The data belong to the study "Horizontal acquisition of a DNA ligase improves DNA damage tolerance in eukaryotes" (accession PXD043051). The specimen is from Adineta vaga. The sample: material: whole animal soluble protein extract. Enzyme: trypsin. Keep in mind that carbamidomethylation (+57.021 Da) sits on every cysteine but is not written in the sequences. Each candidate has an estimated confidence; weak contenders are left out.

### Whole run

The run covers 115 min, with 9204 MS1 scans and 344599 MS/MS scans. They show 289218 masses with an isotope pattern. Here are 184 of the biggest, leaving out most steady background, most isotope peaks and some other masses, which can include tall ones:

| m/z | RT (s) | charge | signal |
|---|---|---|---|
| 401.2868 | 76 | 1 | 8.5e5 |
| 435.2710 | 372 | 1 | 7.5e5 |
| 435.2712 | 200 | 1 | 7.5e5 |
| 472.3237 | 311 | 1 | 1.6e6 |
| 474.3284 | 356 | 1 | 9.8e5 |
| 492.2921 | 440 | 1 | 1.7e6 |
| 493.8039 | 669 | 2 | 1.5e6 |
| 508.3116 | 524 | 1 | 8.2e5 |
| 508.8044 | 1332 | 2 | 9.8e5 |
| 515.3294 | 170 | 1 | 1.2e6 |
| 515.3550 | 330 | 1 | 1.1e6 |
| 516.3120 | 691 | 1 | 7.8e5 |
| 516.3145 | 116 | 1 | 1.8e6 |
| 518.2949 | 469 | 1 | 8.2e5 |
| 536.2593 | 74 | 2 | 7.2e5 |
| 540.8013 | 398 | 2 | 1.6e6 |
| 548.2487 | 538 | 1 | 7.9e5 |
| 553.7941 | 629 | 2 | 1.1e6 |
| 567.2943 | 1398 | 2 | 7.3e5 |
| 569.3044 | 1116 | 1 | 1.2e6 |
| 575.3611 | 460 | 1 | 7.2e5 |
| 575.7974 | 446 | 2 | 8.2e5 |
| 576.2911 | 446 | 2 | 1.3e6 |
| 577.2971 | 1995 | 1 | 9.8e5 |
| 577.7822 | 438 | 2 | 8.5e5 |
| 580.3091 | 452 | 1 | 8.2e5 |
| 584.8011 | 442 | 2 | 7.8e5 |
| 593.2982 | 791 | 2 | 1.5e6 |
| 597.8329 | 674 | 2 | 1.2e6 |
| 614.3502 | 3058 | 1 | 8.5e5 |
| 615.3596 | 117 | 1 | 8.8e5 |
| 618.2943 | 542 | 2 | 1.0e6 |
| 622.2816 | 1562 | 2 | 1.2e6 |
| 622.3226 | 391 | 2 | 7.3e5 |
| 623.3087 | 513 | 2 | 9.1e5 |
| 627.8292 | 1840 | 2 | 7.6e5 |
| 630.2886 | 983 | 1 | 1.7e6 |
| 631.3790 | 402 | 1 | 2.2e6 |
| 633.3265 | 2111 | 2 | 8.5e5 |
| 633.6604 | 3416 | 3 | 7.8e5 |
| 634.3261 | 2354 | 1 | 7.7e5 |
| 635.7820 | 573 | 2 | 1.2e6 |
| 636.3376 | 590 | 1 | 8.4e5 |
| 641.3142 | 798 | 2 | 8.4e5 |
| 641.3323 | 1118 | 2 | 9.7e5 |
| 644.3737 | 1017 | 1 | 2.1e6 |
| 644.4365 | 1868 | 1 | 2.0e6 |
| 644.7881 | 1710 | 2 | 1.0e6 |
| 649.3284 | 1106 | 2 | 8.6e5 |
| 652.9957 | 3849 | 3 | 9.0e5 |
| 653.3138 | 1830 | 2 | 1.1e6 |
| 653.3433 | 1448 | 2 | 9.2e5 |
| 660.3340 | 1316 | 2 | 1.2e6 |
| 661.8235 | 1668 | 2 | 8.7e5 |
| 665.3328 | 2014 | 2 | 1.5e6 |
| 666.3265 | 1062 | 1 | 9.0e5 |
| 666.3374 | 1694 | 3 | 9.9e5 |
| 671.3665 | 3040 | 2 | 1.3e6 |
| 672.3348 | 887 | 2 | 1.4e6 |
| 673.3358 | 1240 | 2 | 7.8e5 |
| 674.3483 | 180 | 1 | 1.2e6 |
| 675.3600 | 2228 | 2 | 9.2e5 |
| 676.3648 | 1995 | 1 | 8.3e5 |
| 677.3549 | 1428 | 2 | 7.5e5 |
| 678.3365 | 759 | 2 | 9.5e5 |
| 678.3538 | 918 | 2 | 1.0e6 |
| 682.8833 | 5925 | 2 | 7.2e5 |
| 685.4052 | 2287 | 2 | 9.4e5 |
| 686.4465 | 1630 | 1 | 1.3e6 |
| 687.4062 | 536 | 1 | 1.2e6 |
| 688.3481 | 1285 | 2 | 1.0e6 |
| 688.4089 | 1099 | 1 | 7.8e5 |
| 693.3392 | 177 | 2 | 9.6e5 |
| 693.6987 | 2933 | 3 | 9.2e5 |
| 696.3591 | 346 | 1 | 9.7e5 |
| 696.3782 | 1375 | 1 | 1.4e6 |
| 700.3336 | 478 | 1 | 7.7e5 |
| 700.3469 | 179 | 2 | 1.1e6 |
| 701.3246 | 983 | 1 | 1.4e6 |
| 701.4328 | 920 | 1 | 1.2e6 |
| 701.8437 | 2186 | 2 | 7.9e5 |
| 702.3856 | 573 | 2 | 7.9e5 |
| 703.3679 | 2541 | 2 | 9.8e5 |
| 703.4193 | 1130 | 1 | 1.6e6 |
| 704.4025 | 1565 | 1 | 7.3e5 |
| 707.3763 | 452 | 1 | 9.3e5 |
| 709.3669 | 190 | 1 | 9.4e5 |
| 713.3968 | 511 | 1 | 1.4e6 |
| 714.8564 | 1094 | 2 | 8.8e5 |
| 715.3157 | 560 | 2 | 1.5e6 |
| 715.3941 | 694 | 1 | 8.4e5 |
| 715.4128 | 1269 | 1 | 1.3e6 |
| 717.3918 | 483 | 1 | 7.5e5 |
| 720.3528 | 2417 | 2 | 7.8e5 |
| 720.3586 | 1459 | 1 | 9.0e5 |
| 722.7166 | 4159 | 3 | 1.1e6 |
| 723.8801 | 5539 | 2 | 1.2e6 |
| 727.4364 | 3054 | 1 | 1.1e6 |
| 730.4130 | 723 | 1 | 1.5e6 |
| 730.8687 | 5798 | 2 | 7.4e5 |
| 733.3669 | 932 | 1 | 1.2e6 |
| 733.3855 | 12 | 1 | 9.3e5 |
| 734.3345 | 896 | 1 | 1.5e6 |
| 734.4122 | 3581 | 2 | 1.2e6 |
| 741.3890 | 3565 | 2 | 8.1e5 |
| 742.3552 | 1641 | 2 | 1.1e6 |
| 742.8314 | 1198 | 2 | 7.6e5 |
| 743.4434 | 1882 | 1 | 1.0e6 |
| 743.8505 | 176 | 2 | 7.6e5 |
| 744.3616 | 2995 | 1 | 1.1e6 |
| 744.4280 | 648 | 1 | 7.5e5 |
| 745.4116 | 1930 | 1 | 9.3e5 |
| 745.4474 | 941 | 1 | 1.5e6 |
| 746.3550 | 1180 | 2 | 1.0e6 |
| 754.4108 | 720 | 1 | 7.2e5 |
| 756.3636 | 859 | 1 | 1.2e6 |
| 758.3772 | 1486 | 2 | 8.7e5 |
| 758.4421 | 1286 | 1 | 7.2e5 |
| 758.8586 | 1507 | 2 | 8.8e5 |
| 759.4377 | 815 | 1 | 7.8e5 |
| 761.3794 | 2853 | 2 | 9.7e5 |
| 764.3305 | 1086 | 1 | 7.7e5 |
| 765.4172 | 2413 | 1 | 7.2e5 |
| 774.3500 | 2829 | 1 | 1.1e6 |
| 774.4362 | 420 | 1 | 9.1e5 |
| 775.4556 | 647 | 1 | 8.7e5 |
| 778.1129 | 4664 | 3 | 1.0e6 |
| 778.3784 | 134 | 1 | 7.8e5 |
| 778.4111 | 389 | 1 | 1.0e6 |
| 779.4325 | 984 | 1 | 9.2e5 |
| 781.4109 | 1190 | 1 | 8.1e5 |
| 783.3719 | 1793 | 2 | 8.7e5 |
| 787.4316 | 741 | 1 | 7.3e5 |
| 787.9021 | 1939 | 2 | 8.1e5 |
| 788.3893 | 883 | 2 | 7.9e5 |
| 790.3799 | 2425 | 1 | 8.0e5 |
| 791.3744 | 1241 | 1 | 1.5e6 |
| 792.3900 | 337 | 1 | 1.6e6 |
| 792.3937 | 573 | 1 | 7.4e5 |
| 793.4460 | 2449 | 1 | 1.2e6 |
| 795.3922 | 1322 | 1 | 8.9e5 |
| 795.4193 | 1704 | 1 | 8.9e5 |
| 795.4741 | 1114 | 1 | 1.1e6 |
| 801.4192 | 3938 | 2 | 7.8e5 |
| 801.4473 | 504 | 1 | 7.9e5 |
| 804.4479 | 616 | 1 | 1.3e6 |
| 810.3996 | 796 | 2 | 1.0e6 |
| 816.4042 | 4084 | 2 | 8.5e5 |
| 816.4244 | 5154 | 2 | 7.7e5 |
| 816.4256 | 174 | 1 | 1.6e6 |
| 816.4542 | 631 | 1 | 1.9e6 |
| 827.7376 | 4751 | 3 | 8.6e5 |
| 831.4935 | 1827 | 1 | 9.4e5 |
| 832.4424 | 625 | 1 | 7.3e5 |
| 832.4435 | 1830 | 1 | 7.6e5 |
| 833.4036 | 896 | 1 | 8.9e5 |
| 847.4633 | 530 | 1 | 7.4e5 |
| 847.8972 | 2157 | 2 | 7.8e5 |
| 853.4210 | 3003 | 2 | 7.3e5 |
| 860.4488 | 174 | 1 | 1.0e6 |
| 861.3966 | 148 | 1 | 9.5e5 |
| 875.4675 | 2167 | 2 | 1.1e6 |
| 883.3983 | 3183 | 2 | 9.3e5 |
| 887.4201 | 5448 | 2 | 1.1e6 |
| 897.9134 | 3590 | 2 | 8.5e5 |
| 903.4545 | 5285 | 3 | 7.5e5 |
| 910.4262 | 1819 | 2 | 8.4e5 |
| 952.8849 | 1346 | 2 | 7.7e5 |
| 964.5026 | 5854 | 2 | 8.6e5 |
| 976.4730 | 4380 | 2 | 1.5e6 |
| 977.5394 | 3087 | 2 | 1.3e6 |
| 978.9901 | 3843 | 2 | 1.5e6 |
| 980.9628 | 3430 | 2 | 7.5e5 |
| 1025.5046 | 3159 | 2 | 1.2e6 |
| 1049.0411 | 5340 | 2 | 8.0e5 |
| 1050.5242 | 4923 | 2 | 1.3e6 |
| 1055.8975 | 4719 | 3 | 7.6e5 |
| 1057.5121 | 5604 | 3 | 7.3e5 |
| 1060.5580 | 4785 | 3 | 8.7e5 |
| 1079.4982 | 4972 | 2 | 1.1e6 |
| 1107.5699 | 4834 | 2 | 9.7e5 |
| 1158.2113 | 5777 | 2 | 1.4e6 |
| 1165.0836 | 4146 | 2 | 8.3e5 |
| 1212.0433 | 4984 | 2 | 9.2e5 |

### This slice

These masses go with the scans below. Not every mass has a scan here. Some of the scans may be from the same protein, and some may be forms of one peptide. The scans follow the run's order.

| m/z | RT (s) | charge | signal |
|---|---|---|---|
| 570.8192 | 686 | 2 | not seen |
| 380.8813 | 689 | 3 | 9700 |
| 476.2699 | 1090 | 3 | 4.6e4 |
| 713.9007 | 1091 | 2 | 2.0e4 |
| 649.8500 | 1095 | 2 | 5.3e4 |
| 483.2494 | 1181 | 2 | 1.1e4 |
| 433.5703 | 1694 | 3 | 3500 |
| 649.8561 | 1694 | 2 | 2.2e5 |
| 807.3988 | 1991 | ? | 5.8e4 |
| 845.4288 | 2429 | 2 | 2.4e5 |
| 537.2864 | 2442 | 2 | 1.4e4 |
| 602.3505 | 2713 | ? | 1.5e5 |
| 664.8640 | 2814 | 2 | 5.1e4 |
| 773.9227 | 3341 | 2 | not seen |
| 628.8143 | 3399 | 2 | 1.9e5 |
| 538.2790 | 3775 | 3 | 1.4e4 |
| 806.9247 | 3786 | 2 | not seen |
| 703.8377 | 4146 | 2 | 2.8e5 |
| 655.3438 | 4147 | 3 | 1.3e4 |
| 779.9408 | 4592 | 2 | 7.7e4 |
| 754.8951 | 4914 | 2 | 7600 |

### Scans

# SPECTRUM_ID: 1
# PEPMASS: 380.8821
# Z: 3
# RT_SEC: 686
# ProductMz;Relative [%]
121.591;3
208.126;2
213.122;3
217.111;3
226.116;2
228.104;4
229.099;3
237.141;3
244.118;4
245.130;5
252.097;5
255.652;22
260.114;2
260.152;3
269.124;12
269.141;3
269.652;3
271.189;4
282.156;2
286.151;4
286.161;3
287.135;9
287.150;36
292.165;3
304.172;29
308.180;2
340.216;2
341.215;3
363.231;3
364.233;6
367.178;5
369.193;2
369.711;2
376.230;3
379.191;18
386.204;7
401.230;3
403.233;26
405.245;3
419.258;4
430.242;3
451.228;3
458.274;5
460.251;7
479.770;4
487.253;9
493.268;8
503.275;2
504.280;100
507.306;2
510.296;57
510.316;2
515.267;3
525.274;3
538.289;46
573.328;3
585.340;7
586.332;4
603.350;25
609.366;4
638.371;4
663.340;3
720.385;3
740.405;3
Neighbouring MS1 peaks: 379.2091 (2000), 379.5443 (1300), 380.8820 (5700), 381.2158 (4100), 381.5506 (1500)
Fragment ions: y4 (504.280) | a4 (510.296) | b4 (538.289) | b2-NH3 (287.150) | b2 (304.172) | y3 (403.233) | y5 (603.350) | y2-NH3 (287.135) | y4-NH3 (487.253) | y3-NH3 (386.204) | y5-H2O (585.340) | y2-H2O (286.151) | b3 (401.230) | b4²⁺ (269.652) | b6-H2O (720.385) | y6 (740.405) | b2-H2O (286.161) | b6²⁺ (369.711)
ID: FRPHVTVER
Conf.: near certain

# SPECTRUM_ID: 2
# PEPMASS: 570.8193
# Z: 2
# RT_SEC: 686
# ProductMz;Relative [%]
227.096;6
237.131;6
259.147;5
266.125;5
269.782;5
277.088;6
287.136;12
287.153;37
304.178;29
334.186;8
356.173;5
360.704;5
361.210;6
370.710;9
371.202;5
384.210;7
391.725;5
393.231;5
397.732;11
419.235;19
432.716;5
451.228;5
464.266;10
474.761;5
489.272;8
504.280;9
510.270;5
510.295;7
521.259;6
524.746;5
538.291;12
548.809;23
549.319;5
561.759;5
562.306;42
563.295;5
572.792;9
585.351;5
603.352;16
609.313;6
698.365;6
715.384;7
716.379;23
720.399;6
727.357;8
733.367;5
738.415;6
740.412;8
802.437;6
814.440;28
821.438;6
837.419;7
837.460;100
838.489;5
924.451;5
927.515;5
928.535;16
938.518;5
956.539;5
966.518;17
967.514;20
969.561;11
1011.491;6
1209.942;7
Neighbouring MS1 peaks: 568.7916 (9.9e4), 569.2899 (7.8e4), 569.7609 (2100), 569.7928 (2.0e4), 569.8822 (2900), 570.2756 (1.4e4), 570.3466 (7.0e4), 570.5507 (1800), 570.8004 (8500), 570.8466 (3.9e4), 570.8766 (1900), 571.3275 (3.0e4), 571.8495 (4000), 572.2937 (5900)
The same neutral mass as scan 1, at another charge and at about the same time. Shared peaks include that scan's b2, b4, y4, y5 and y6.
Fragment ions: b7 (837.460) | parent-NH3²⁺ (562.306) | b2-NH3 (287.153) | b2 (304.178) | b8 iso1 (967.514) | b7²⁺ (419.235) | b8 (966.518) | y5 (603.352) | b4 (538.291) | y2-NH3 (287.136) | y4 (504.280) | y6²⁺ (370.710) | int. PHV (334.186) | y6 (740.412) | a4 (510.295) | b3-NH3 (384.210) | b4-NH3 (521.259) | b6 (738.415) | b6-H2O (720.399) | a8 (938.518) | b8-H2O²⁺ (474.761) | b6-H2O²⁺ (360.704)
ID: FRPHVTVER
Conf.: near certain

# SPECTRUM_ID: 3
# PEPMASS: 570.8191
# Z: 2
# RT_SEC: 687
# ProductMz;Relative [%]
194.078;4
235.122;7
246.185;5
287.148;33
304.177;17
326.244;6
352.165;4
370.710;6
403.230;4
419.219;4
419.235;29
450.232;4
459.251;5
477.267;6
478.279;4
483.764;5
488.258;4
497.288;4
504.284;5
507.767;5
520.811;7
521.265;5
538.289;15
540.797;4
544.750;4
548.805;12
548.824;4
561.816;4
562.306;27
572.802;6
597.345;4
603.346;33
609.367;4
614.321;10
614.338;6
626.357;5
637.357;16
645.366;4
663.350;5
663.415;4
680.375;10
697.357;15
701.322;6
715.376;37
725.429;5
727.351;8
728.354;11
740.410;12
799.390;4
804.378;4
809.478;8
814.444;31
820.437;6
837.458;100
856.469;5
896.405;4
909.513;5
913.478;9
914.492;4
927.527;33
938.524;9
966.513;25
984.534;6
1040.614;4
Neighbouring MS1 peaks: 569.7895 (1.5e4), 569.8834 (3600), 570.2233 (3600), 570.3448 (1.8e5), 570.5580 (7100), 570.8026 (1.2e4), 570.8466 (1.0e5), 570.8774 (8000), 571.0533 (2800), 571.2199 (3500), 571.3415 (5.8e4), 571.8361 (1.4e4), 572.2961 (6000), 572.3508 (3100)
Same precursor as scan 2 and at about the same time. Shared peaks include scan 2's b4, b7, b7²⁺, b8, y4, y5, y6 and y6²⁺.
Fragment ions: b7 (837.458) | b2-NH3 (287.148) | y5 (603.346) | b7²⁺ (419.235) | parent-NH3²⁺ (562.306) | b8 (966.513) | b2 (304.177) | b5 (637.357) | b4 (538.289) | y6 (740.410) | a8 (938.524) | a7 (809.478) | y6²⁺ (370.710) | b7-NH3 (820.437) | int. PHVTVE (663.350) | b8²⁺ (483.764) | b4-NH3 (521.265) | y4 (504.284) | parent-H2O²⁺ (561.816) | y3 (403.230) | a5 (609.367) | y8²⁺ (497.288)
ID: FRPHVTVER
Conf.: near certain

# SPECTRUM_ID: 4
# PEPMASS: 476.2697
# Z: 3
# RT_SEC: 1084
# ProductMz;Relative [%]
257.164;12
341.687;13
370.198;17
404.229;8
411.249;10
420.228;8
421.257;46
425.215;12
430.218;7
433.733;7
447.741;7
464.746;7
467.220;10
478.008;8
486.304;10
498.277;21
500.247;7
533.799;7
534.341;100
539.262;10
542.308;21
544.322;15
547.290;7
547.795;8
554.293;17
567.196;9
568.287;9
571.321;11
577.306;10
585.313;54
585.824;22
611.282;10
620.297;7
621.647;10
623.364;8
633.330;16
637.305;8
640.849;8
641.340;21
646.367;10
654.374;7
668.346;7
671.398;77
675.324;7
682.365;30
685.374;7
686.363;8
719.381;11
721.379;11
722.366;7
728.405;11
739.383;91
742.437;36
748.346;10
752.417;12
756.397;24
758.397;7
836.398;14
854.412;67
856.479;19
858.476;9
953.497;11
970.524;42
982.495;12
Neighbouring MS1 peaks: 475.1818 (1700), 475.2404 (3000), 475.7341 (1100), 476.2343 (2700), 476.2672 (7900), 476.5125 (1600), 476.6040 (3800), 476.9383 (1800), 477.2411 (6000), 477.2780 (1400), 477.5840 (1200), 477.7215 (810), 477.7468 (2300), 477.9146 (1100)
Fragment ions: none
ID: no peptide assigned

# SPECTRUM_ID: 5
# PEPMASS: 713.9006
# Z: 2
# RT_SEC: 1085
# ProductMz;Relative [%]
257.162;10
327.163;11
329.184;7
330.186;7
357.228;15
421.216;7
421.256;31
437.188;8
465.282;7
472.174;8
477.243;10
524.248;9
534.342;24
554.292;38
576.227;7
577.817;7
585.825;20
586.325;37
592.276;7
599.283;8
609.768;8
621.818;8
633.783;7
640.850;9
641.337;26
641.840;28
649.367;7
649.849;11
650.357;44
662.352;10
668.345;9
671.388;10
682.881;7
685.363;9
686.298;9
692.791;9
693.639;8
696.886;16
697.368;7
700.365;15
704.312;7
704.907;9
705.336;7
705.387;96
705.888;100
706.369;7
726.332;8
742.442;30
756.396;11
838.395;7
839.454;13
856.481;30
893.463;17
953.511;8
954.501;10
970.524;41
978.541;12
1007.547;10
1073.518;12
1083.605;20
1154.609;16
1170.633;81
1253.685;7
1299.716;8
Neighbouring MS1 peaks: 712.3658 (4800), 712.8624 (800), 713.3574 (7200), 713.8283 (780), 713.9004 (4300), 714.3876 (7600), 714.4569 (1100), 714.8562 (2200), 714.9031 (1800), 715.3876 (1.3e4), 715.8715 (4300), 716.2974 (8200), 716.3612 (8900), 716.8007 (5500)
Fragment ions: parent-NH3²⁺ iso1 (705.888) | parent-NH3²⁺ (705.387) | y10 (1170.633) | y8 (970.524) | b5-NH3 (554.292) | y7 (856.481) | y6 (742.442) | y11-NH3²⁺ iso1 (641.840) | y11-NH3²⁺ (641.337) | y4 (534.342) | y10²⁺ (585.825) | y9 (1083.605) | b8 (893.463) | y7-NH3 (839.454) | b3-NH3 (327.163) | b7 (756.396) | y11²⁺ (649.849) | b2 (257.162) | y8-NH3²⁺ (477.243) | y5 (671.388) | b6-NH3 (668.345) | parent-H2O²⁺ (704.907) | y11-H2O²⁺ (640.850) | b6 (685.363) | int. NNAH (437.188) | y8-NH3 (953.511) | int. QSL (329.184)
ID: KQSLNNAHVFVR[Methyl]
Conf.: toss-up

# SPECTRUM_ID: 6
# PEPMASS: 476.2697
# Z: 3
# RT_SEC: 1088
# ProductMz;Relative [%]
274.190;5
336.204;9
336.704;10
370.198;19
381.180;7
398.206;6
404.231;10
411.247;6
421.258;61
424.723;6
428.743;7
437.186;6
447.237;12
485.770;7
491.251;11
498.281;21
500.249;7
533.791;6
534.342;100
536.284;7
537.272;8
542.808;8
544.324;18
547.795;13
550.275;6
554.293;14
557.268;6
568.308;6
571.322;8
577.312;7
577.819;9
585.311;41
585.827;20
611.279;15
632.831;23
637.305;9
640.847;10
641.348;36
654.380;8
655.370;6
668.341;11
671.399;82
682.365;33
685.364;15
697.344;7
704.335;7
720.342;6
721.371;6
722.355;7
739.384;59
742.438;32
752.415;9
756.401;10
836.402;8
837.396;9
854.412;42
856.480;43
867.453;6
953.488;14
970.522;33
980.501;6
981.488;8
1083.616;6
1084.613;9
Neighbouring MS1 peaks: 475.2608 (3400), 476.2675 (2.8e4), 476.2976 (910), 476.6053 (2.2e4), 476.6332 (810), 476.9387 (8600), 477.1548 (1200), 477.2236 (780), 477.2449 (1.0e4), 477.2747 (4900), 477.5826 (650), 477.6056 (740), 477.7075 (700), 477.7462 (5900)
Fragment ions: none
ID: no confident match

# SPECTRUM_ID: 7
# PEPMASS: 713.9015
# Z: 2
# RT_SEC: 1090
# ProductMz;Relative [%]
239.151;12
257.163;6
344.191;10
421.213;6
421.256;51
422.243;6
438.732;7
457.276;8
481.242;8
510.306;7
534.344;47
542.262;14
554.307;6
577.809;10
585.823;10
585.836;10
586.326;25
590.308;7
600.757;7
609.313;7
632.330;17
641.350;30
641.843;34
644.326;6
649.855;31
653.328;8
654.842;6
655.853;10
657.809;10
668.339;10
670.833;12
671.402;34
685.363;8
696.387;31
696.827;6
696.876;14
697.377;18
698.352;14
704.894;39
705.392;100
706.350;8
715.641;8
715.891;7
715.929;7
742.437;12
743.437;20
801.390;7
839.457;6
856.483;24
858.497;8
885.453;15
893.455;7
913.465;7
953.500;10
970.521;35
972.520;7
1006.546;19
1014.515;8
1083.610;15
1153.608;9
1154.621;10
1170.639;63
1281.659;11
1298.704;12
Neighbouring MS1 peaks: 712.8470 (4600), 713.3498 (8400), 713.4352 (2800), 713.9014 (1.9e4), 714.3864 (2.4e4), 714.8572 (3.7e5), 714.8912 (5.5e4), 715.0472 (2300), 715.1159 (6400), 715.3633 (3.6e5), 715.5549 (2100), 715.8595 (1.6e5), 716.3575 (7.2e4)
Fragment ions: none
ID: unidentified

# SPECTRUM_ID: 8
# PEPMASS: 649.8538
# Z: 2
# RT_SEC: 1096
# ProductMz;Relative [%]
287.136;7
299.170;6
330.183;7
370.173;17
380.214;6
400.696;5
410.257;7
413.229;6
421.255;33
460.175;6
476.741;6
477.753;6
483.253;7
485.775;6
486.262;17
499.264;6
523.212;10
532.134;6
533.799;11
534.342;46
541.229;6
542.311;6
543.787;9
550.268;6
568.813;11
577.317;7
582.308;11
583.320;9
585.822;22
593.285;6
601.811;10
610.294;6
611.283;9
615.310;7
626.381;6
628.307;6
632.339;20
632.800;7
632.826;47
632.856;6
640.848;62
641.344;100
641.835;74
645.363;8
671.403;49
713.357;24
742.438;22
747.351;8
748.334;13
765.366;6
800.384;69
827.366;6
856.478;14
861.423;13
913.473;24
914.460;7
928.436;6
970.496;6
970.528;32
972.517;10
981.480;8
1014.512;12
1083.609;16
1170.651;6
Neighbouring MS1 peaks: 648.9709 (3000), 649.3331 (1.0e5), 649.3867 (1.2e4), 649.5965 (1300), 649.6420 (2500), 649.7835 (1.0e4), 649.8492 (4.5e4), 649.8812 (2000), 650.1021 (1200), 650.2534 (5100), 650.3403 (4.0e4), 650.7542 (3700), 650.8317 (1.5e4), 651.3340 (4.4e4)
Fragment ions: none
ID: not identified

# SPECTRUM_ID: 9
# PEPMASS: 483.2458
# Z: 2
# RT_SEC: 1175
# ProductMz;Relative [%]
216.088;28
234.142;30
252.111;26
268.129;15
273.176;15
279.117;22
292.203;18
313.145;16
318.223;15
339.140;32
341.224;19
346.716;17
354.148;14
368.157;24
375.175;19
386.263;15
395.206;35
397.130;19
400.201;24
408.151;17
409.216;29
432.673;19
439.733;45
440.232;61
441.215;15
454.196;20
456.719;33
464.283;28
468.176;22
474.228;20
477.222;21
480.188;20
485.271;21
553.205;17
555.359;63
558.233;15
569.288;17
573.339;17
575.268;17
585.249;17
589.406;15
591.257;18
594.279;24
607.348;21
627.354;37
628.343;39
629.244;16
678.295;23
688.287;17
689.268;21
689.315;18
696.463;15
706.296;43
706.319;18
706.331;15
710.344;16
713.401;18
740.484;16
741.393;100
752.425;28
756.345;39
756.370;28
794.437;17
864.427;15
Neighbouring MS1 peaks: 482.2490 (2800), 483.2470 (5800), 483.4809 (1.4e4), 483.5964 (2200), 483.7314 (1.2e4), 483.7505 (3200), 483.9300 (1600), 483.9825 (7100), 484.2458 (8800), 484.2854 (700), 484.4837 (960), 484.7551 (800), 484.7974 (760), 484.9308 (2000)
Fragment ions: y6 (741.393) | y7²⁺ (439.733) | b6 (706.296) | y5 (627.354) | b3 (339.140) | y4 (464.283) | a6 (678.295) | b6-NH3 (689.268) | b6-H2O (688.287)
ID: SHNYFGLK
Conf.: likely

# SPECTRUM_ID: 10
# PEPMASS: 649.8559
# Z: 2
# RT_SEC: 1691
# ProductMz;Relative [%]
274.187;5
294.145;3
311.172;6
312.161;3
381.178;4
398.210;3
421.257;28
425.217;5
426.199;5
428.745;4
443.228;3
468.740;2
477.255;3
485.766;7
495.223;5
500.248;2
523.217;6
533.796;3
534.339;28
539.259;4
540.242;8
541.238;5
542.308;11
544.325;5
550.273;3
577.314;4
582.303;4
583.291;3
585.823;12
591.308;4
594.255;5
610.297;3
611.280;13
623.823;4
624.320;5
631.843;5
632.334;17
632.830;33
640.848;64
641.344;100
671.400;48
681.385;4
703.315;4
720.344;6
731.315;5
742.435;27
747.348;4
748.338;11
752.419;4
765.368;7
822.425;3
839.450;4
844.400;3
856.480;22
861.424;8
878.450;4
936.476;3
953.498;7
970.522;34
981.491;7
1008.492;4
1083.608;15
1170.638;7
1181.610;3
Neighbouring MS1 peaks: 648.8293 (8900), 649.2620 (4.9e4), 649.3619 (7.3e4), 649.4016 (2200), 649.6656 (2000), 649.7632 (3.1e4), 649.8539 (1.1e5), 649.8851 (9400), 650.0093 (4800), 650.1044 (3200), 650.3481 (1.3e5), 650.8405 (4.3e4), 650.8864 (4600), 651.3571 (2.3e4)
Fragment ions: none
ID: unassigned

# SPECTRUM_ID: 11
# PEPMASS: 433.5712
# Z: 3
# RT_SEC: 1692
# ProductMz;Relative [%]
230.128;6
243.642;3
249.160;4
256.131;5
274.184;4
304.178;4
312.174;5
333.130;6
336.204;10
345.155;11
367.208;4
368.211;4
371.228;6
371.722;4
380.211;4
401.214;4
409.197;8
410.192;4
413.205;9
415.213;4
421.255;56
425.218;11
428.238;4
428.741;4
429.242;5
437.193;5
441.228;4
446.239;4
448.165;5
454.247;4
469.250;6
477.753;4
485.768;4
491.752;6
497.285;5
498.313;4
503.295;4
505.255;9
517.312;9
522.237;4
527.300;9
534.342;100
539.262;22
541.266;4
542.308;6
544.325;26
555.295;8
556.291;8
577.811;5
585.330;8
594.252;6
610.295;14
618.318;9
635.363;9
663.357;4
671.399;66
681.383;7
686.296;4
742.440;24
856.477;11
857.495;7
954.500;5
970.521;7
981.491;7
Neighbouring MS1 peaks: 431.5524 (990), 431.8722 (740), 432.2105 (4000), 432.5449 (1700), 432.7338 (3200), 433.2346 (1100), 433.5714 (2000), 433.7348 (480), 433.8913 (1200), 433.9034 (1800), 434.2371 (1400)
Fragment ions: none
ID: none found

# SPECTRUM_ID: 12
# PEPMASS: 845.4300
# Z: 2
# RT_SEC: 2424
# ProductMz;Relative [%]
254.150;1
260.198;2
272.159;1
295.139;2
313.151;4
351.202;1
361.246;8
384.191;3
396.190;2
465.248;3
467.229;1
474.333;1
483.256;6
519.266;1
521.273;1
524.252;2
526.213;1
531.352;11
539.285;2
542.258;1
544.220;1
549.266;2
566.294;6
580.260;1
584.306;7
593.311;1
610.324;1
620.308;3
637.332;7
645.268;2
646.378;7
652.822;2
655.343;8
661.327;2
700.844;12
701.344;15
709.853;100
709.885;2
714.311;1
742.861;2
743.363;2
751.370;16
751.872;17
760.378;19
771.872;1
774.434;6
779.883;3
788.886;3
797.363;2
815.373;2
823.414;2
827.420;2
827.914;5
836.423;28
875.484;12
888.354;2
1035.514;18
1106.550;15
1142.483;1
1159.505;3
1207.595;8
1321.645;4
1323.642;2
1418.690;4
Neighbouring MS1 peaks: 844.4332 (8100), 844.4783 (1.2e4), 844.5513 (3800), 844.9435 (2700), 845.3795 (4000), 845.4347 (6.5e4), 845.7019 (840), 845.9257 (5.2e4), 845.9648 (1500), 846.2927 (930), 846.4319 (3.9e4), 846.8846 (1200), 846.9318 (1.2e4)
Fragment ions: y13²⁺ (709.853) | parent-H2O²⁺ (836.423) | y14²⁺ (760.378) | y9 (1035.514) | y14-H2O²⁺ iso1 (751.872) | y14-H2O²⁺ (751.370) | y10 (1106.550) | y13-NH3²⁺ (701.344) | y8 (875.484) | y13-H2O²⁺ (700.844) | y5 (531.352) | b7 (655.343) | y11 (1207.595) | y3 (361.246) | y6 (646.378) | b7-H2O (637.332) | b6 (584.306) | y7 (774.434) | b6-H2O (566.294) | b5 (483.256) | int. TPN (313.151) | y13 (1418.690) | y12 (1321.645) | y15²⁺ (788.886) | y15-H2O²⁺ (779.883) | b5-H2O (465.248) | b11 (1159.505) | int. PNTA (384.191) | int. TPN-H2O (295.139) | b8-H2O (797.363) | y2 (260.198) | int. PNTACT (645.268) | b8 (815.373) | y12²⁺ (661.327) | int. PNTAC (544.220) | b3 (272.159) | b11-NH3 (1142.483) | b3-H2O (254.150) | y4 (474.333) | b4-H2O (351.202)
ID: LGTPNTACTQDGLTIK
Conf.: near certain

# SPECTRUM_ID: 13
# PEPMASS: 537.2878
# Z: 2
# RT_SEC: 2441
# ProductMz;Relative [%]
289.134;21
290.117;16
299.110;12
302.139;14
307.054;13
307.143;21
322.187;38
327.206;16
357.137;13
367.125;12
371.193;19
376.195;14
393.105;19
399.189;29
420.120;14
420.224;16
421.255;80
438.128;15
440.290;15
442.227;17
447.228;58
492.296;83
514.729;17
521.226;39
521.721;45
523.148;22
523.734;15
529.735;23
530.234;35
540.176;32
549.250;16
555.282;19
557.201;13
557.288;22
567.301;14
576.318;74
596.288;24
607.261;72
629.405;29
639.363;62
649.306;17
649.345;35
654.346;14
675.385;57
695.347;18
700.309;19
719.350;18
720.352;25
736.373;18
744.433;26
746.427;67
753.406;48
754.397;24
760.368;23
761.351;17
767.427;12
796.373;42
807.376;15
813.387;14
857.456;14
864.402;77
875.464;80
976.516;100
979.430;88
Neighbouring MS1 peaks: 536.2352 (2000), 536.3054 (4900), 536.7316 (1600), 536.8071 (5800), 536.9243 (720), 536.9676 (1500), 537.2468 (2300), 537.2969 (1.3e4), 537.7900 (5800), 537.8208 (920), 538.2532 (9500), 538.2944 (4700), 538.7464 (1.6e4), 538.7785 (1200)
Fragment ions: y9 (976.516) | y8 (875.464) | y5 (576.318) | y7 (746.427) | y6 (675.385) | b4 (399.189) | y2-H2O (289.134) | y2 (307.143) | a4 (371.193) | b6 (555.282) | y2-NH3 (290.117) | y3 (420.224) | b7 (654.346) | y8-H2O (857.456) | b8 (767.427)
ID: PTEAVGVICK
Conf.: near certain

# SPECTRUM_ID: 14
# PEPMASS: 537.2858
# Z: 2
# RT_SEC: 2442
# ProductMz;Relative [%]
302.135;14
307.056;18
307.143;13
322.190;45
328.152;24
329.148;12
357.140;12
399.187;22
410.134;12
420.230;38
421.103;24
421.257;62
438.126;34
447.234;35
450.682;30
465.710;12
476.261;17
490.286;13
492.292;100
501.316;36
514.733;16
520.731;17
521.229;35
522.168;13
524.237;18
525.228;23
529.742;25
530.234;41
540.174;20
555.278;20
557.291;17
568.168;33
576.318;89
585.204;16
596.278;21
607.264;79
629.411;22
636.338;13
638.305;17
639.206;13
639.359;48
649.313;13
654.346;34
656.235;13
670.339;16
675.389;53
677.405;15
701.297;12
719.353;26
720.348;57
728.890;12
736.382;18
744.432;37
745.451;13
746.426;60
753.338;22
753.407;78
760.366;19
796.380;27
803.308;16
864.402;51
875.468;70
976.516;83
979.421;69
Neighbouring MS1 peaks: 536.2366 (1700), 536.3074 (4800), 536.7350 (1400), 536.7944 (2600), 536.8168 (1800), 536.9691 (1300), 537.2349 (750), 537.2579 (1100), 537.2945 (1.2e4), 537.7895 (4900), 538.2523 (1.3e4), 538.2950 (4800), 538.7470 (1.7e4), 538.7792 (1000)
The same precursor as scan 13 and at about the same time. Shared peaks include that scan's b7, y2, y3, y5, y6, y7, y8 and y9.
Fragment ions: y5 (576.318) | y9 (976.516) | y8 (875.468) | y7 (746.426) | y6 (675.389) | y3 (420.230) | b7 (654.346) | b3 (328.152) | b4 (399.187) | b6 (555.278) | int. TEA (302.135) | y2 (307.143) | b7-H2O (636.338)
ID: PTEAVGVICK
Conf.: near certain

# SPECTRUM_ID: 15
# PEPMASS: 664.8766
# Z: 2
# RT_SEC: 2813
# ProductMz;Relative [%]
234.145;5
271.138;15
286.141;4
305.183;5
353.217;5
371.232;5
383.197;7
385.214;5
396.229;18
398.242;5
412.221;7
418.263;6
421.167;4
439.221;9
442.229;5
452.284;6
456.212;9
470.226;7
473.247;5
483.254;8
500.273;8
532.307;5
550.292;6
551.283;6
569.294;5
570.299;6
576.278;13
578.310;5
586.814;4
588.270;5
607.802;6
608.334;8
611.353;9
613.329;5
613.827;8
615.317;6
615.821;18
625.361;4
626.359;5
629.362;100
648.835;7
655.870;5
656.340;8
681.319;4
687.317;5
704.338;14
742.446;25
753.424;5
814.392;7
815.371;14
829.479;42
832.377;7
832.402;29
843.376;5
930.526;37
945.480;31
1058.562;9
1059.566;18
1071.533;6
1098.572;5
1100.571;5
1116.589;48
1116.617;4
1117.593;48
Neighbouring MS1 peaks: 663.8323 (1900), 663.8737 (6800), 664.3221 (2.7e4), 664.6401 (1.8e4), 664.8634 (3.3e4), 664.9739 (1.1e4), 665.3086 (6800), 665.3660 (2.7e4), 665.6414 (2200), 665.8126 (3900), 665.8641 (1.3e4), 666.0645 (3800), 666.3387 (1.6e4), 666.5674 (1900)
Fragment ions: none
ID: no reliable match

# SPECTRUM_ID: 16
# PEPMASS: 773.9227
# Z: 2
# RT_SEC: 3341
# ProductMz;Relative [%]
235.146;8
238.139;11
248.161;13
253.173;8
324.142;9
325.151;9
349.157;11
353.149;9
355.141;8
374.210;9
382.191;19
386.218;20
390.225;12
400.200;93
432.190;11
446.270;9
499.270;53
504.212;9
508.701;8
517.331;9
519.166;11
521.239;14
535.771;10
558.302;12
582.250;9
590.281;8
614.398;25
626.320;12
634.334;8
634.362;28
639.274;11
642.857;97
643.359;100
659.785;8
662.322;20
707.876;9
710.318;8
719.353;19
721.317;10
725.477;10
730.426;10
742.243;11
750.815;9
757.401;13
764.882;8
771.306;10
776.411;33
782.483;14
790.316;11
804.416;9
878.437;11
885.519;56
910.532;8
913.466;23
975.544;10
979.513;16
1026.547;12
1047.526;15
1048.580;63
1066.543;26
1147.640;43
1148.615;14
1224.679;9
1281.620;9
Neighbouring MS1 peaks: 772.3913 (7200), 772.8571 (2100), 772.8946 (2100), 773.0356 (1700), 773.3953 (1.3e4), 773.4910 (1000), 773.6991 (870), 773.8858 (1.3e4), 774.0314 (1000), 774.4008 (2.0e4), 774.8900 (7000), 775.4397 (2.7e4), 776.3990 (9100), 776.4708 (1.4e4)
Fragment ions: y11²⁺ iso1 (643.359) | y11²⁺ (642.857) | b3 (400.200) | y9 (1048.580) | y8 (885.519) | b4 (499.270) | y10 (1147.640) | y5 (614.398) | b5 (662.322) | b3-H2O (382.191) | b6 (719.353) | a2 (235.146) | y11-NH3²⁺ (634.334)
ID: YVHVYGVDNILVR
Conf.: near certain

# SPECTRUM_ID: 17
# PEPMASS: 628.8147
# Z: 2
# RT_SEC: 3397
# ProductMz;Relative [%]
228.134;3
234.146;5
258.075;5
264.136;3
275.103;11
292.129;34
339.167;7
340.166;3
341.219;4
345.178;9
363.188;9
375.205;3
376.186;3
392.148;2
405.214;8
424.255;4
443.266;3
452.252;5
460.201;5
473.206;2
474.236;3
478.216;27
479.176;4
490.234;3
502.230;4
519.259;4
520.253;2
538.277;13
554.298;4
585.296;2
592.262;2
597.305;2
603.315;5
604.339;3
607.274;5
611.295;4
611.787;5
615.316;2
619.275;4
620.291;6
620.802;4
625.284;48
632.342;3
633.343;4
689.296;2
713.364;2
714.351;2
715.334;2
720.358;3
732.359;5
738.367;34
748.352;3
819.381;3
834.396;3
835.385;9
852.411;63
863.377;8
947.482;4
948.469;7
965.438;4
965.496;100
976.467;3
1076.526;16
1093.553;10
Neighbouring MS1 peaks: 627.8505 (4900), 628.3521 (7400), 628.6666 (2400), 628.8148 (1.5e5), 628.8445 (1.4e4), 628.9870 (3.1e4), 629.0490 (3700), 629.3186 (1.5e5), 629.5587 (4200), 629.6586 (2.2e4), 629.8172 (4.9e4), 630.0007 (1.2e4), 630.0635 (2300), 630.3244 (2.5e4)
Fragment ions: y8 (965.496) | y7 (852.411) | y5 (625.284) | b2 (292.129) | y6 (738.367) | y4 (478.216) | y9-NH3 (1076.526) | y9-H2O²⁺ (538.277) | b2-NH3 (275.103) | y9 (1093.553) | y7-NH3 (835.385) | y3 (363.188) | y3-H2O (345.178) | b3 (405.214) | y8-NH3 (948.469) | y2 (234.146) | y5-H2O (607.274) | y4-H2O (460.201) | y8-H2O (947.482) | b4 (519.259) | int. LNL (341.219) | b4-NH3 (502.230) | int. FDES (479.176) | b5 (632.342) | a2 (264.136) | int. NLF (375.205) | int. NLFD (490.234) | int. LN (228.134) | y6-H2O (720.358) | y7-H2O (834.396) | int. LFD (376.186) | b5-NH3 (615.316) | int. FDE (392.148)
ID: YQLNLFDESK
Conf.: near certain

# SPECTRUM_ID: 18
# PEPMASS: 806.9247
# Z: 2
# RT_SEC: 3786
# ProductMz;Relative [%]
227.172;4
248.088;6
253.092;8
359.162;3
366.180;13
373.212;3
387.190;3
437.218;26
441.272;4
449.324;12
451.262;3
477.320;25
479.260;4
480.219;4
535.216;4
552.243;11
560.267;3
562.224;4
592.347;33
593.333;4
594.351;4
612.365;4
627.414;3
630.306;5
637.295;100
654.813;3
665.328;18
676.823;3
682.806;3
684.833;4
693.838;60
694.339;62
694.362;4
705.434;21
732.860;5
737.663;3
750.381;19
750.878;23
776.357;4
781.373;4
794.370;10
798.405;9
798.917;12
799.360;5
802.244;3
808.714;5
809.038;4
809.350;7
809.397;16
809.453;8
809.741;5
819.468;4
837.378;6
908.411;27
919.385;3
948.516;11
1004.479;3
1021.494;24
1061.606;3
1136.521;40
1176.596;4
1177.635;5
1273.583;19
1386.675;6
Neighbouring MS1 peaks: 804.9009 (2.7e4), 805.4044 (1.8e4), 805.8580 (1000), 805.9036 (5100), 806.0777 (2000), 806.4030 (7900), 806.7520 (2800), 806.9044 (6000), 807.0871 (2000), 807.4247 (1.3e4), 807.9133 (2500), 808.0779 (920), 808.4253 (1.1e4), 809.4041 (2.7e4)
Fragment ions: y10²⁺ (637.295) | y11²⁺ iso1 (694.339) | y11²⁺ (693.838) | y9 (1136.521) | b5 (592.347) | y7 (908.411) | b4 (477.320) | y8 (1021.494) | y12²⁺ iso1 (750.878) | b6 (705.434) | y12²⁺ (750.381) | y10 (1273.583) | y5 (665.328) | int. LHD (366.180) | a4 (449.324) | b8 (948.516) | y6 (794.370) | parent-NH3²⁺ (798.405) | int. HD (253.092) | y11 (1386.675) | int. LLHD (479.260) | y6-H2O (776.357) | int. HDIN (480.219) | b7 (819.468) | b2 (227.172) | y11-H2O²⁺ (684.833) | y8-NH3 (1004.479)
ID: ILLHDINEVDFER
Conf.: near certain

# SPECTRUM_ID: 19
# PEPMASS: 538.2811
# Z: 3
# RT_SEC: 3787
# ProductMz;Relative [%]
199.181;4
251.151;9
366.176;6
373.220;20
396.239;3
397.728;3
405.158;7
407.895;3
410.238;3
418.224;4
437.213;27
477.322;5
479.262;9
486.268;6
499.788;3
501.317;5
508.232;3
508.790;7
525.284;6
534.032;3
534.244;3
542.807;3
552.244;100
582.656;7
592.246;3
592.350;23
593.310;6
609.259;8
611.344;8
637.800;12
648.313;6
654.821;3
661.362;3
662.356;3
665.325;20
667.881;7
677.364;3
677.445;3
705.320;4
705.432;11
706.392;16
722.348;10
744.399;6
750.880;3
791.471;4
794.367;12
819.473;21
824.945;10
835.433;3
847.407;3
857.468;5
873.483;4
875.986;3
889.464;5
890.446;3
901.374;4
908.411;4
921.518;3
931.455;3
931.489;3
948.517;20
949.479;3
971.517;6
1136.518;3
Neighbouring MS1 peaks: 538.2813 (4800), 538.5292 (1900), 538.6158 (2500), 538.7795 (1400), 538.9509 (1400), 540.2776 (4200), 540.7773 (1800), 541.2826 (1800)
Same neutral mass as scan 18, at another charge and at about the same time. Shared peaks include that scan's b5, b6, b7, b8, y5, y6, y7 and y9.
Fragment ions: b5 (592.350) | b7 (819.473) | b8 (948.517) | y5 (665.325) | y6 (794.367) | b6 (705.432) | int. LLHD (479.262) | int. LHD (366.176) | b4 (477.322) | y7 (908.411) | a2 (199.181) | b8-NH3 (931.489) | b7²⁺ (410.238) | y9 (1136.518)
ID: ILLHDINEVDFER
Conf.: likely

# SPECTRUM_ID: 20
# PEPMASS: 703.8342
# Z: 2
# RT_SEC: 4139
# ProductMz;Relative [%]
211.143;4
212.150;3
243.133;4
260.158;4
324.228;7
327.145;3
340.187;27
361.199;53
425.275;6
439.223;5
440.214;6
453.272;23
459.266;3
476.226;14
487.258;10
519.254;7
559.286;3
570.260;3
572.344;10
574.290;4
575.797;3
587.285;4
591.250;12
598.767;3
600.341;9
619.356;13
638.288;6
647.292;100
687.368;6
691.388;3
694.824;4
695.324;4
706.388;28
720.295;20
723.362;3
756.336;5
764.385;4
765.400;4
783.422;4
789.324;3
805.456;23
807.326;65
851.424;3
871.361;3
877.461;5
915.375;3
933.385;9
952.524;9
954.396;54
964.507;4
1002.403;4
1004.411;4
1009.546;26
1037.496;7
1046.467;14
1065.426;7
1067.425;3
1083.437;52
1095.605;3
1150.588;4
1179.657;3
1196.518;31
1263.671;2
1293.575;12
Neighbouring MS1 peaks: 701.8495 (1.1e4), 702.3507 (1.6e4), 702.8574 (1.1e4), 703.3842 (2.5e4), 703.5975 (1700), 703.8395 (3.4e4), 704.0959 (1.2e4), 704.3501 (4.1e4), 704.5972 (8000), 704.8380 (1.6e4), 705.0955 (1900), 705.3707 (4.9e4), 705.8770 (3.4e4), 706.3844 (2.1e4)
Fragment ions: y10²⁺ (647.292) | y6 (807.326) | y7 (954.396) | y2 (361.199) | y8 (1083.437) | y9 (1196.518) | int. PLE (340.187) | b4 (453.272) | y5 (720.295) | y3 (476.226) | b9 (1046.467) | y10 (1293.575) | y4 (591.250) | int. PLEF (487.258) | a5 (572.344) | b5 (600.341) | y8-H2O (1065.426) | b3 (324.228) | y10-H2O²⁺ (638.288) | b6 (687.368) | a4 (425.275) | parent-NH3²⁺ (695.324) | int. PLEFS (574.290) | b2 (211.143) | parent-H2O²⁺ (694.824) | int. LE (243.133) | y9²⁺ (598.767) | y6-H2O (789.324)
ID: LPLEFSEDDWR
Conf.: near certain

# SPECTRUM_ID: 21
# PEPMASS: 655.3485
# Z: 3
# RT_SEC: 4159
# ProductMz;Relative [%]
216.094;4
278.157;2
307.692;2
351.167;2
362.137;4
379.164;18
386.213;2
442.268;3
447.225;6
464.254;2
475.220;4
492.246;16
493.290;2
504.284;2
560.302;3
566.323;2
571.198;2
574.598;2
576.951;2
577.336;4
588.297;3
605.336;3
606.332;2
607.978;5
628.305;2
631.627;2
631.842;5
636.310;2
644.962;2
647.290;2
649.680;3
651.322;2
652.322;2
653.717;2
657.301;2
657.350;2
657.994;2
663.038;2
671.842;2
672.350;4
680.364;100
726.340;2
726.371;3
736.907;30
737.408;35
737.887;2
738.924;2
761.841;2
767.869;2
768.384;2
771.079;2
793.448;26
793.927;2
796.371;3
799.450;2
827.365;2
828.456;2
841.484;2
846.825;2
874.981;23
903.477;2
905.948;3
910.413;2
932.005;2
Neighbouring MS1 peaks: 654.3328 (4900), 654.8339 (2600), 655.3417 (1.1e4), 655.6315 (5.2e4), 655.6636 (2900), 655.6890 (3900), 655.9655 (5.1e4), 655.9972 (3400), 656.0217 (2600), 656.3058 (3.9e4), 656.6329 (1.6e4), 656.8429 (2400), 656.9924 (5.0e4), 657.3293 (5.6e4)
Fragment ions: y11²⁺ (680.364) | y12²⁺ iso1 (737.408) | y12²⁺ (736.907) | y13²⁺ (793.448) | y14²⁺ (874.981) | b3 (379.164) | b4 (492.246) | y10²⁺ (631.842) | b4-NH3 (475.220) | a5 (577.336) | b2 (216.094) | b3-NH3 (362.137) | b5-NH3 (588.297) | parent-NH3³⁺ (649.680) | b5 (605.336) | a3 (351.167) | y15²⁺ (932.005) | y7 (828.456) | y9²⁺ (566.323) | y4 (504.284)
ID: TNYLLPMFRPRATVER
Conf.: very likely

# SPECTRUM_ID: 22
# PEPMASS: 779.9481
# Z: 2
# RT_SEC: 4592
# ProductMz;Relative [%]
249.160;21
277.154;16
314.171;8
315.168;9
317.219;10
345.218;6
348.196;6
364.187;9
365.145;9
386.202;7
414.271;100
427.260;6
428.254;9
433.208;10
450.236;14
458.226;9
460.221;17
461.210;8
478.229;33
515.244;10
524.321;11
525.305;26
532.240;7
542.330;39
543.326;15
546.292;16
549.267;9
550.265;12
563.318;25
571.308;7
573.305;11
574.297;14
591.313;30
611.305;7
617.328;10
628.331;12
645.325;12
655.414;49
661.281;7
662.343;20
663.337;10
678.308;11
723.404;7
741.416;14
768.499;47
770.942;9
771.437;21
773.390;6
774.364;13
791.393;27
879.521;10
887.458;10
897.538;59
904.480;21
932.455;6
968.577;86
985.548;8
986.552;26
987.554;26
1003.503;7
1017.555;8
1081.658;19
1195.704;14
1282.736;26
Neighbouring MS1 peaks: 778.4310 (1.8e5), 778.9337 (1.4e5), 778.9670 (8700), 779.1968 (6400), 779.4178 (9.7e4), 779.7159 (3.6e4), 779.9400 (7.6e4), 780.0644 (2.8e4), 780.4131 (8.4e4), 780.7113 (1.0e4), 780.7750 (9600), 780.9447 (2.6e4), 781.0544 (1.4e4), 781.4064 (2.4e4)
Fragment ions: y4 (414.271) | y9 (968.577) | y8 (897.538) | y6 (655.414) | y7 (768.499) | y5 (542.330) | b4 (478.229) | b5 (591.313) | b7 (791.393) | y5-NH3 (525.305) | y12 (1282.736) | a5 (563.318) | b8 (904.480) | a2 (249.160) | parent-NH3²⁺ (771.437) | y10 (1081.658) | b4-H2O (460.221) | b2 (277.154) | y11 (1195.704) | a4 (450.236) | b7-NH3 (774.364) | b6-NH3 (645.325) | b5-H2O (573.305) | y3 (317.219) | y8-H2O (879.521) | b8-NH3 (887.458) | parent-H2O²⁺ (770.942) | b3 (364.187) | int. YSN (365.145) | int. SNL (315.168) | b9 (1017.555) | int. LAE (314.171) | int. SNLA (386.202) | y13²⁺ (723.404) | b7-H2O (773.390)
ID: IYSNLAEIIQPLGK
Conf.: near certain

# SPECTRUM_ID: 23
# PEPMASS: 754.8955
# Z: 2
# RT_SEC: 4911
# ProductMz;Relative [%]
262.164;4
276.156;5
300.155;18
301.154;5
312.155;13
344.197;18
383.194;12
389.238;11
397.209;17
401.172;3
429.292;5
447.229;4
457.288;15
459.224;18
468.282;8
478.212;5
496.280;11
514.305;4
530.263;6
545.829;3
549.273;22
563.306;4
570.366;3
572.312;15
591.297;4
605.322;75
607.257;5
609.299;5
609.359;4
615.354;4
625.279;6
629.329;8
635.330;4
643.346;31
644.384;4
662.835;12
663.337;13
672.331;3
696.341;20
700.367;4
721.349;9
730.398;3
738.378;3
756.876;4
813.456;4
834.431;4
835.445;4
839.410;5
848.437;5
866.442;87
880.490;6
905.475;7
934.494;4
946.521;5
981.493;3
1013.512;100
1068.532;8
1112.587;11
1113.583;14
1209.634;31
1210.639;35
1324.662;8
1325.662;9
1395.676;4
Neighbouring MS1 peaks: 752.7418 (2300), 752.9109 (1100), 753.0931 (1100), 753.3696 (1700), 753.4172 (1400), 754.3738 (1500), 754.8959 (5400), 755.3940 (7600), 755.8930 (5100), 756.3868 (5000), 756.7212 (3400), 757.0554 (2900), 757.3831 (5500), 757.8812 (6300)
Fragment ions: y8 (1013.512) | y7 (866.442) | y10²⁺ (605.322) | y10 iso1 (1210.639) | b6 (643.346) | y10 (1209.634) | y4 (549.273) | y5 (696.341) | int. PVF (344.197) | b3 (300.155) | int. DPVF (459.224) | b4 (397.209) | y9 iso1 (1113.583) | int. DPV (312.155) | y11²⁺ iso1 (663.337) | int. ADPV (383.194) | y11²⁺ (662.835) | b5 (496.280) | y9 (1112.587) | y3 (389.238) | y11 iso1 (1325.662) | a5 (468.282) | y11 (1324.662) | int. IGFC (478.212) | y7-H2O (848.437) | y2 (276.156) | a6 (615.354) | int. PVFIG (514.305) | b8 (813.456)
ID: LADPVFIGFCLEK
Conf.: near certain

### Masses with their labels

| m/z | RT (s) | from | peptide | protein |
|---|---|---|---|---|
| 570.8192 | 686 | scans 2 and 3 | FRPHVTVER | Uncharacterized protein (A0A816BPM1) |
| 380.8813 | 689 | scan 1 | FRPHVTVER | Uncharacterized protein (A0A816BPM1) |
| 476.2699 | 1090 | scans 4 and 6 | unassigned | - |
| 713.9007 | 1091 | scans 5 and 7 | KQSLNNAHVFVR[Methyl] (only a guess) | Uncharacterized protein (A0A816BPM1), if the peptide is right |
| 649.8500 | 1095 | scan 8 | unassigned | - |
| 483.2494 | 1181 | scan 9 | SHNYFGLK (uncertain) | UDP-N-acetylglucosamine diphosphorylase (A0A818MEC3), if the peptide is right |
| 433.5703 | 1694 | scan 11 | unassigned | - |
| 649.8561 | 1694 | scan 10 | unassigned | - |
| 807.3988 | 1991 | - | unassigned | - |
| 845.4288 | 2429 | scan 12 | LGTPNTACTQDGLTIK | Uncharacterized protein (A0A816BPM1) |
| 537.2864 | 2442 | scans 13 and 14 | PTEAVGVICK | UDP-N-acetylglucosamine diphosphorylase (A0A818MEC3) |
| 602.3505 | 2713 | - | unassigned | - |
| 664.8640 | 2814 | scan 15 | unassigned | - |
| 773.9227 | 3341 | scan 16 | YVHVYGVDNILVR | UDP-N-acetylglucosamine diphosphorylase (A0A818MEC3) |
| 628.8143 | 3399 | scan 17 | YQLNLFDESK | Uncharacterized protein (A0A816BPM1) |
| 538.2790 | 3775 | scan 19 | ILLHDINEVDFER (uncertain) | UDP-N-acetylglucosamine diphosphorylase (A0A818MEC3), if the peptide is right |
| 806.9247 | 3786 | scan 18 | ILLHDINEVDFER | UDP-N-acetylglucosamine diphosphorylase (A0A818MEC3) |
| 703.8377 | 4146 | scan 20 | LPLEFSEDDWR | Uncharacterized protein (A0A816BPM1) |
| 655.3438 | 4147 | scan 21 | TNYLLPMFRPRATVER | a variant or close relative of Uncharacterized protein (A0A816BPM1) |
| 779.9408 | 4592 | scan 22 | IYSNLAEIIQPLGK | Uncharacterized protein (A0A816BPM1) |
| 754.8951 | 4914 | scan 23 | LADPVFIGFCLEK | UDP-N-acetylglucosamine diphosphorylase (A0A818MEC3) |

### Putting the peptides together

- Scans 1, 2, 3, 12, 17, 20, 21 and 22: 6 peptides of Uncharacterized protein (EDS130_LOCUS19195, A0A816BPM1, Adineta ricciae) or of its close relatives. Scan 5 may belong here too.
- Scans 13, 14, 16, 18 and 23: 4 peptides of UDP-N-acetylglucosamine diphosphorylase (KXQ929_LOCUS4344, A0A818MEC3, Adineta steineri). These scans cover residues 33-45, 256-281 and 295-304 of its 528 residues. Scans 9 and 19 may belong here too.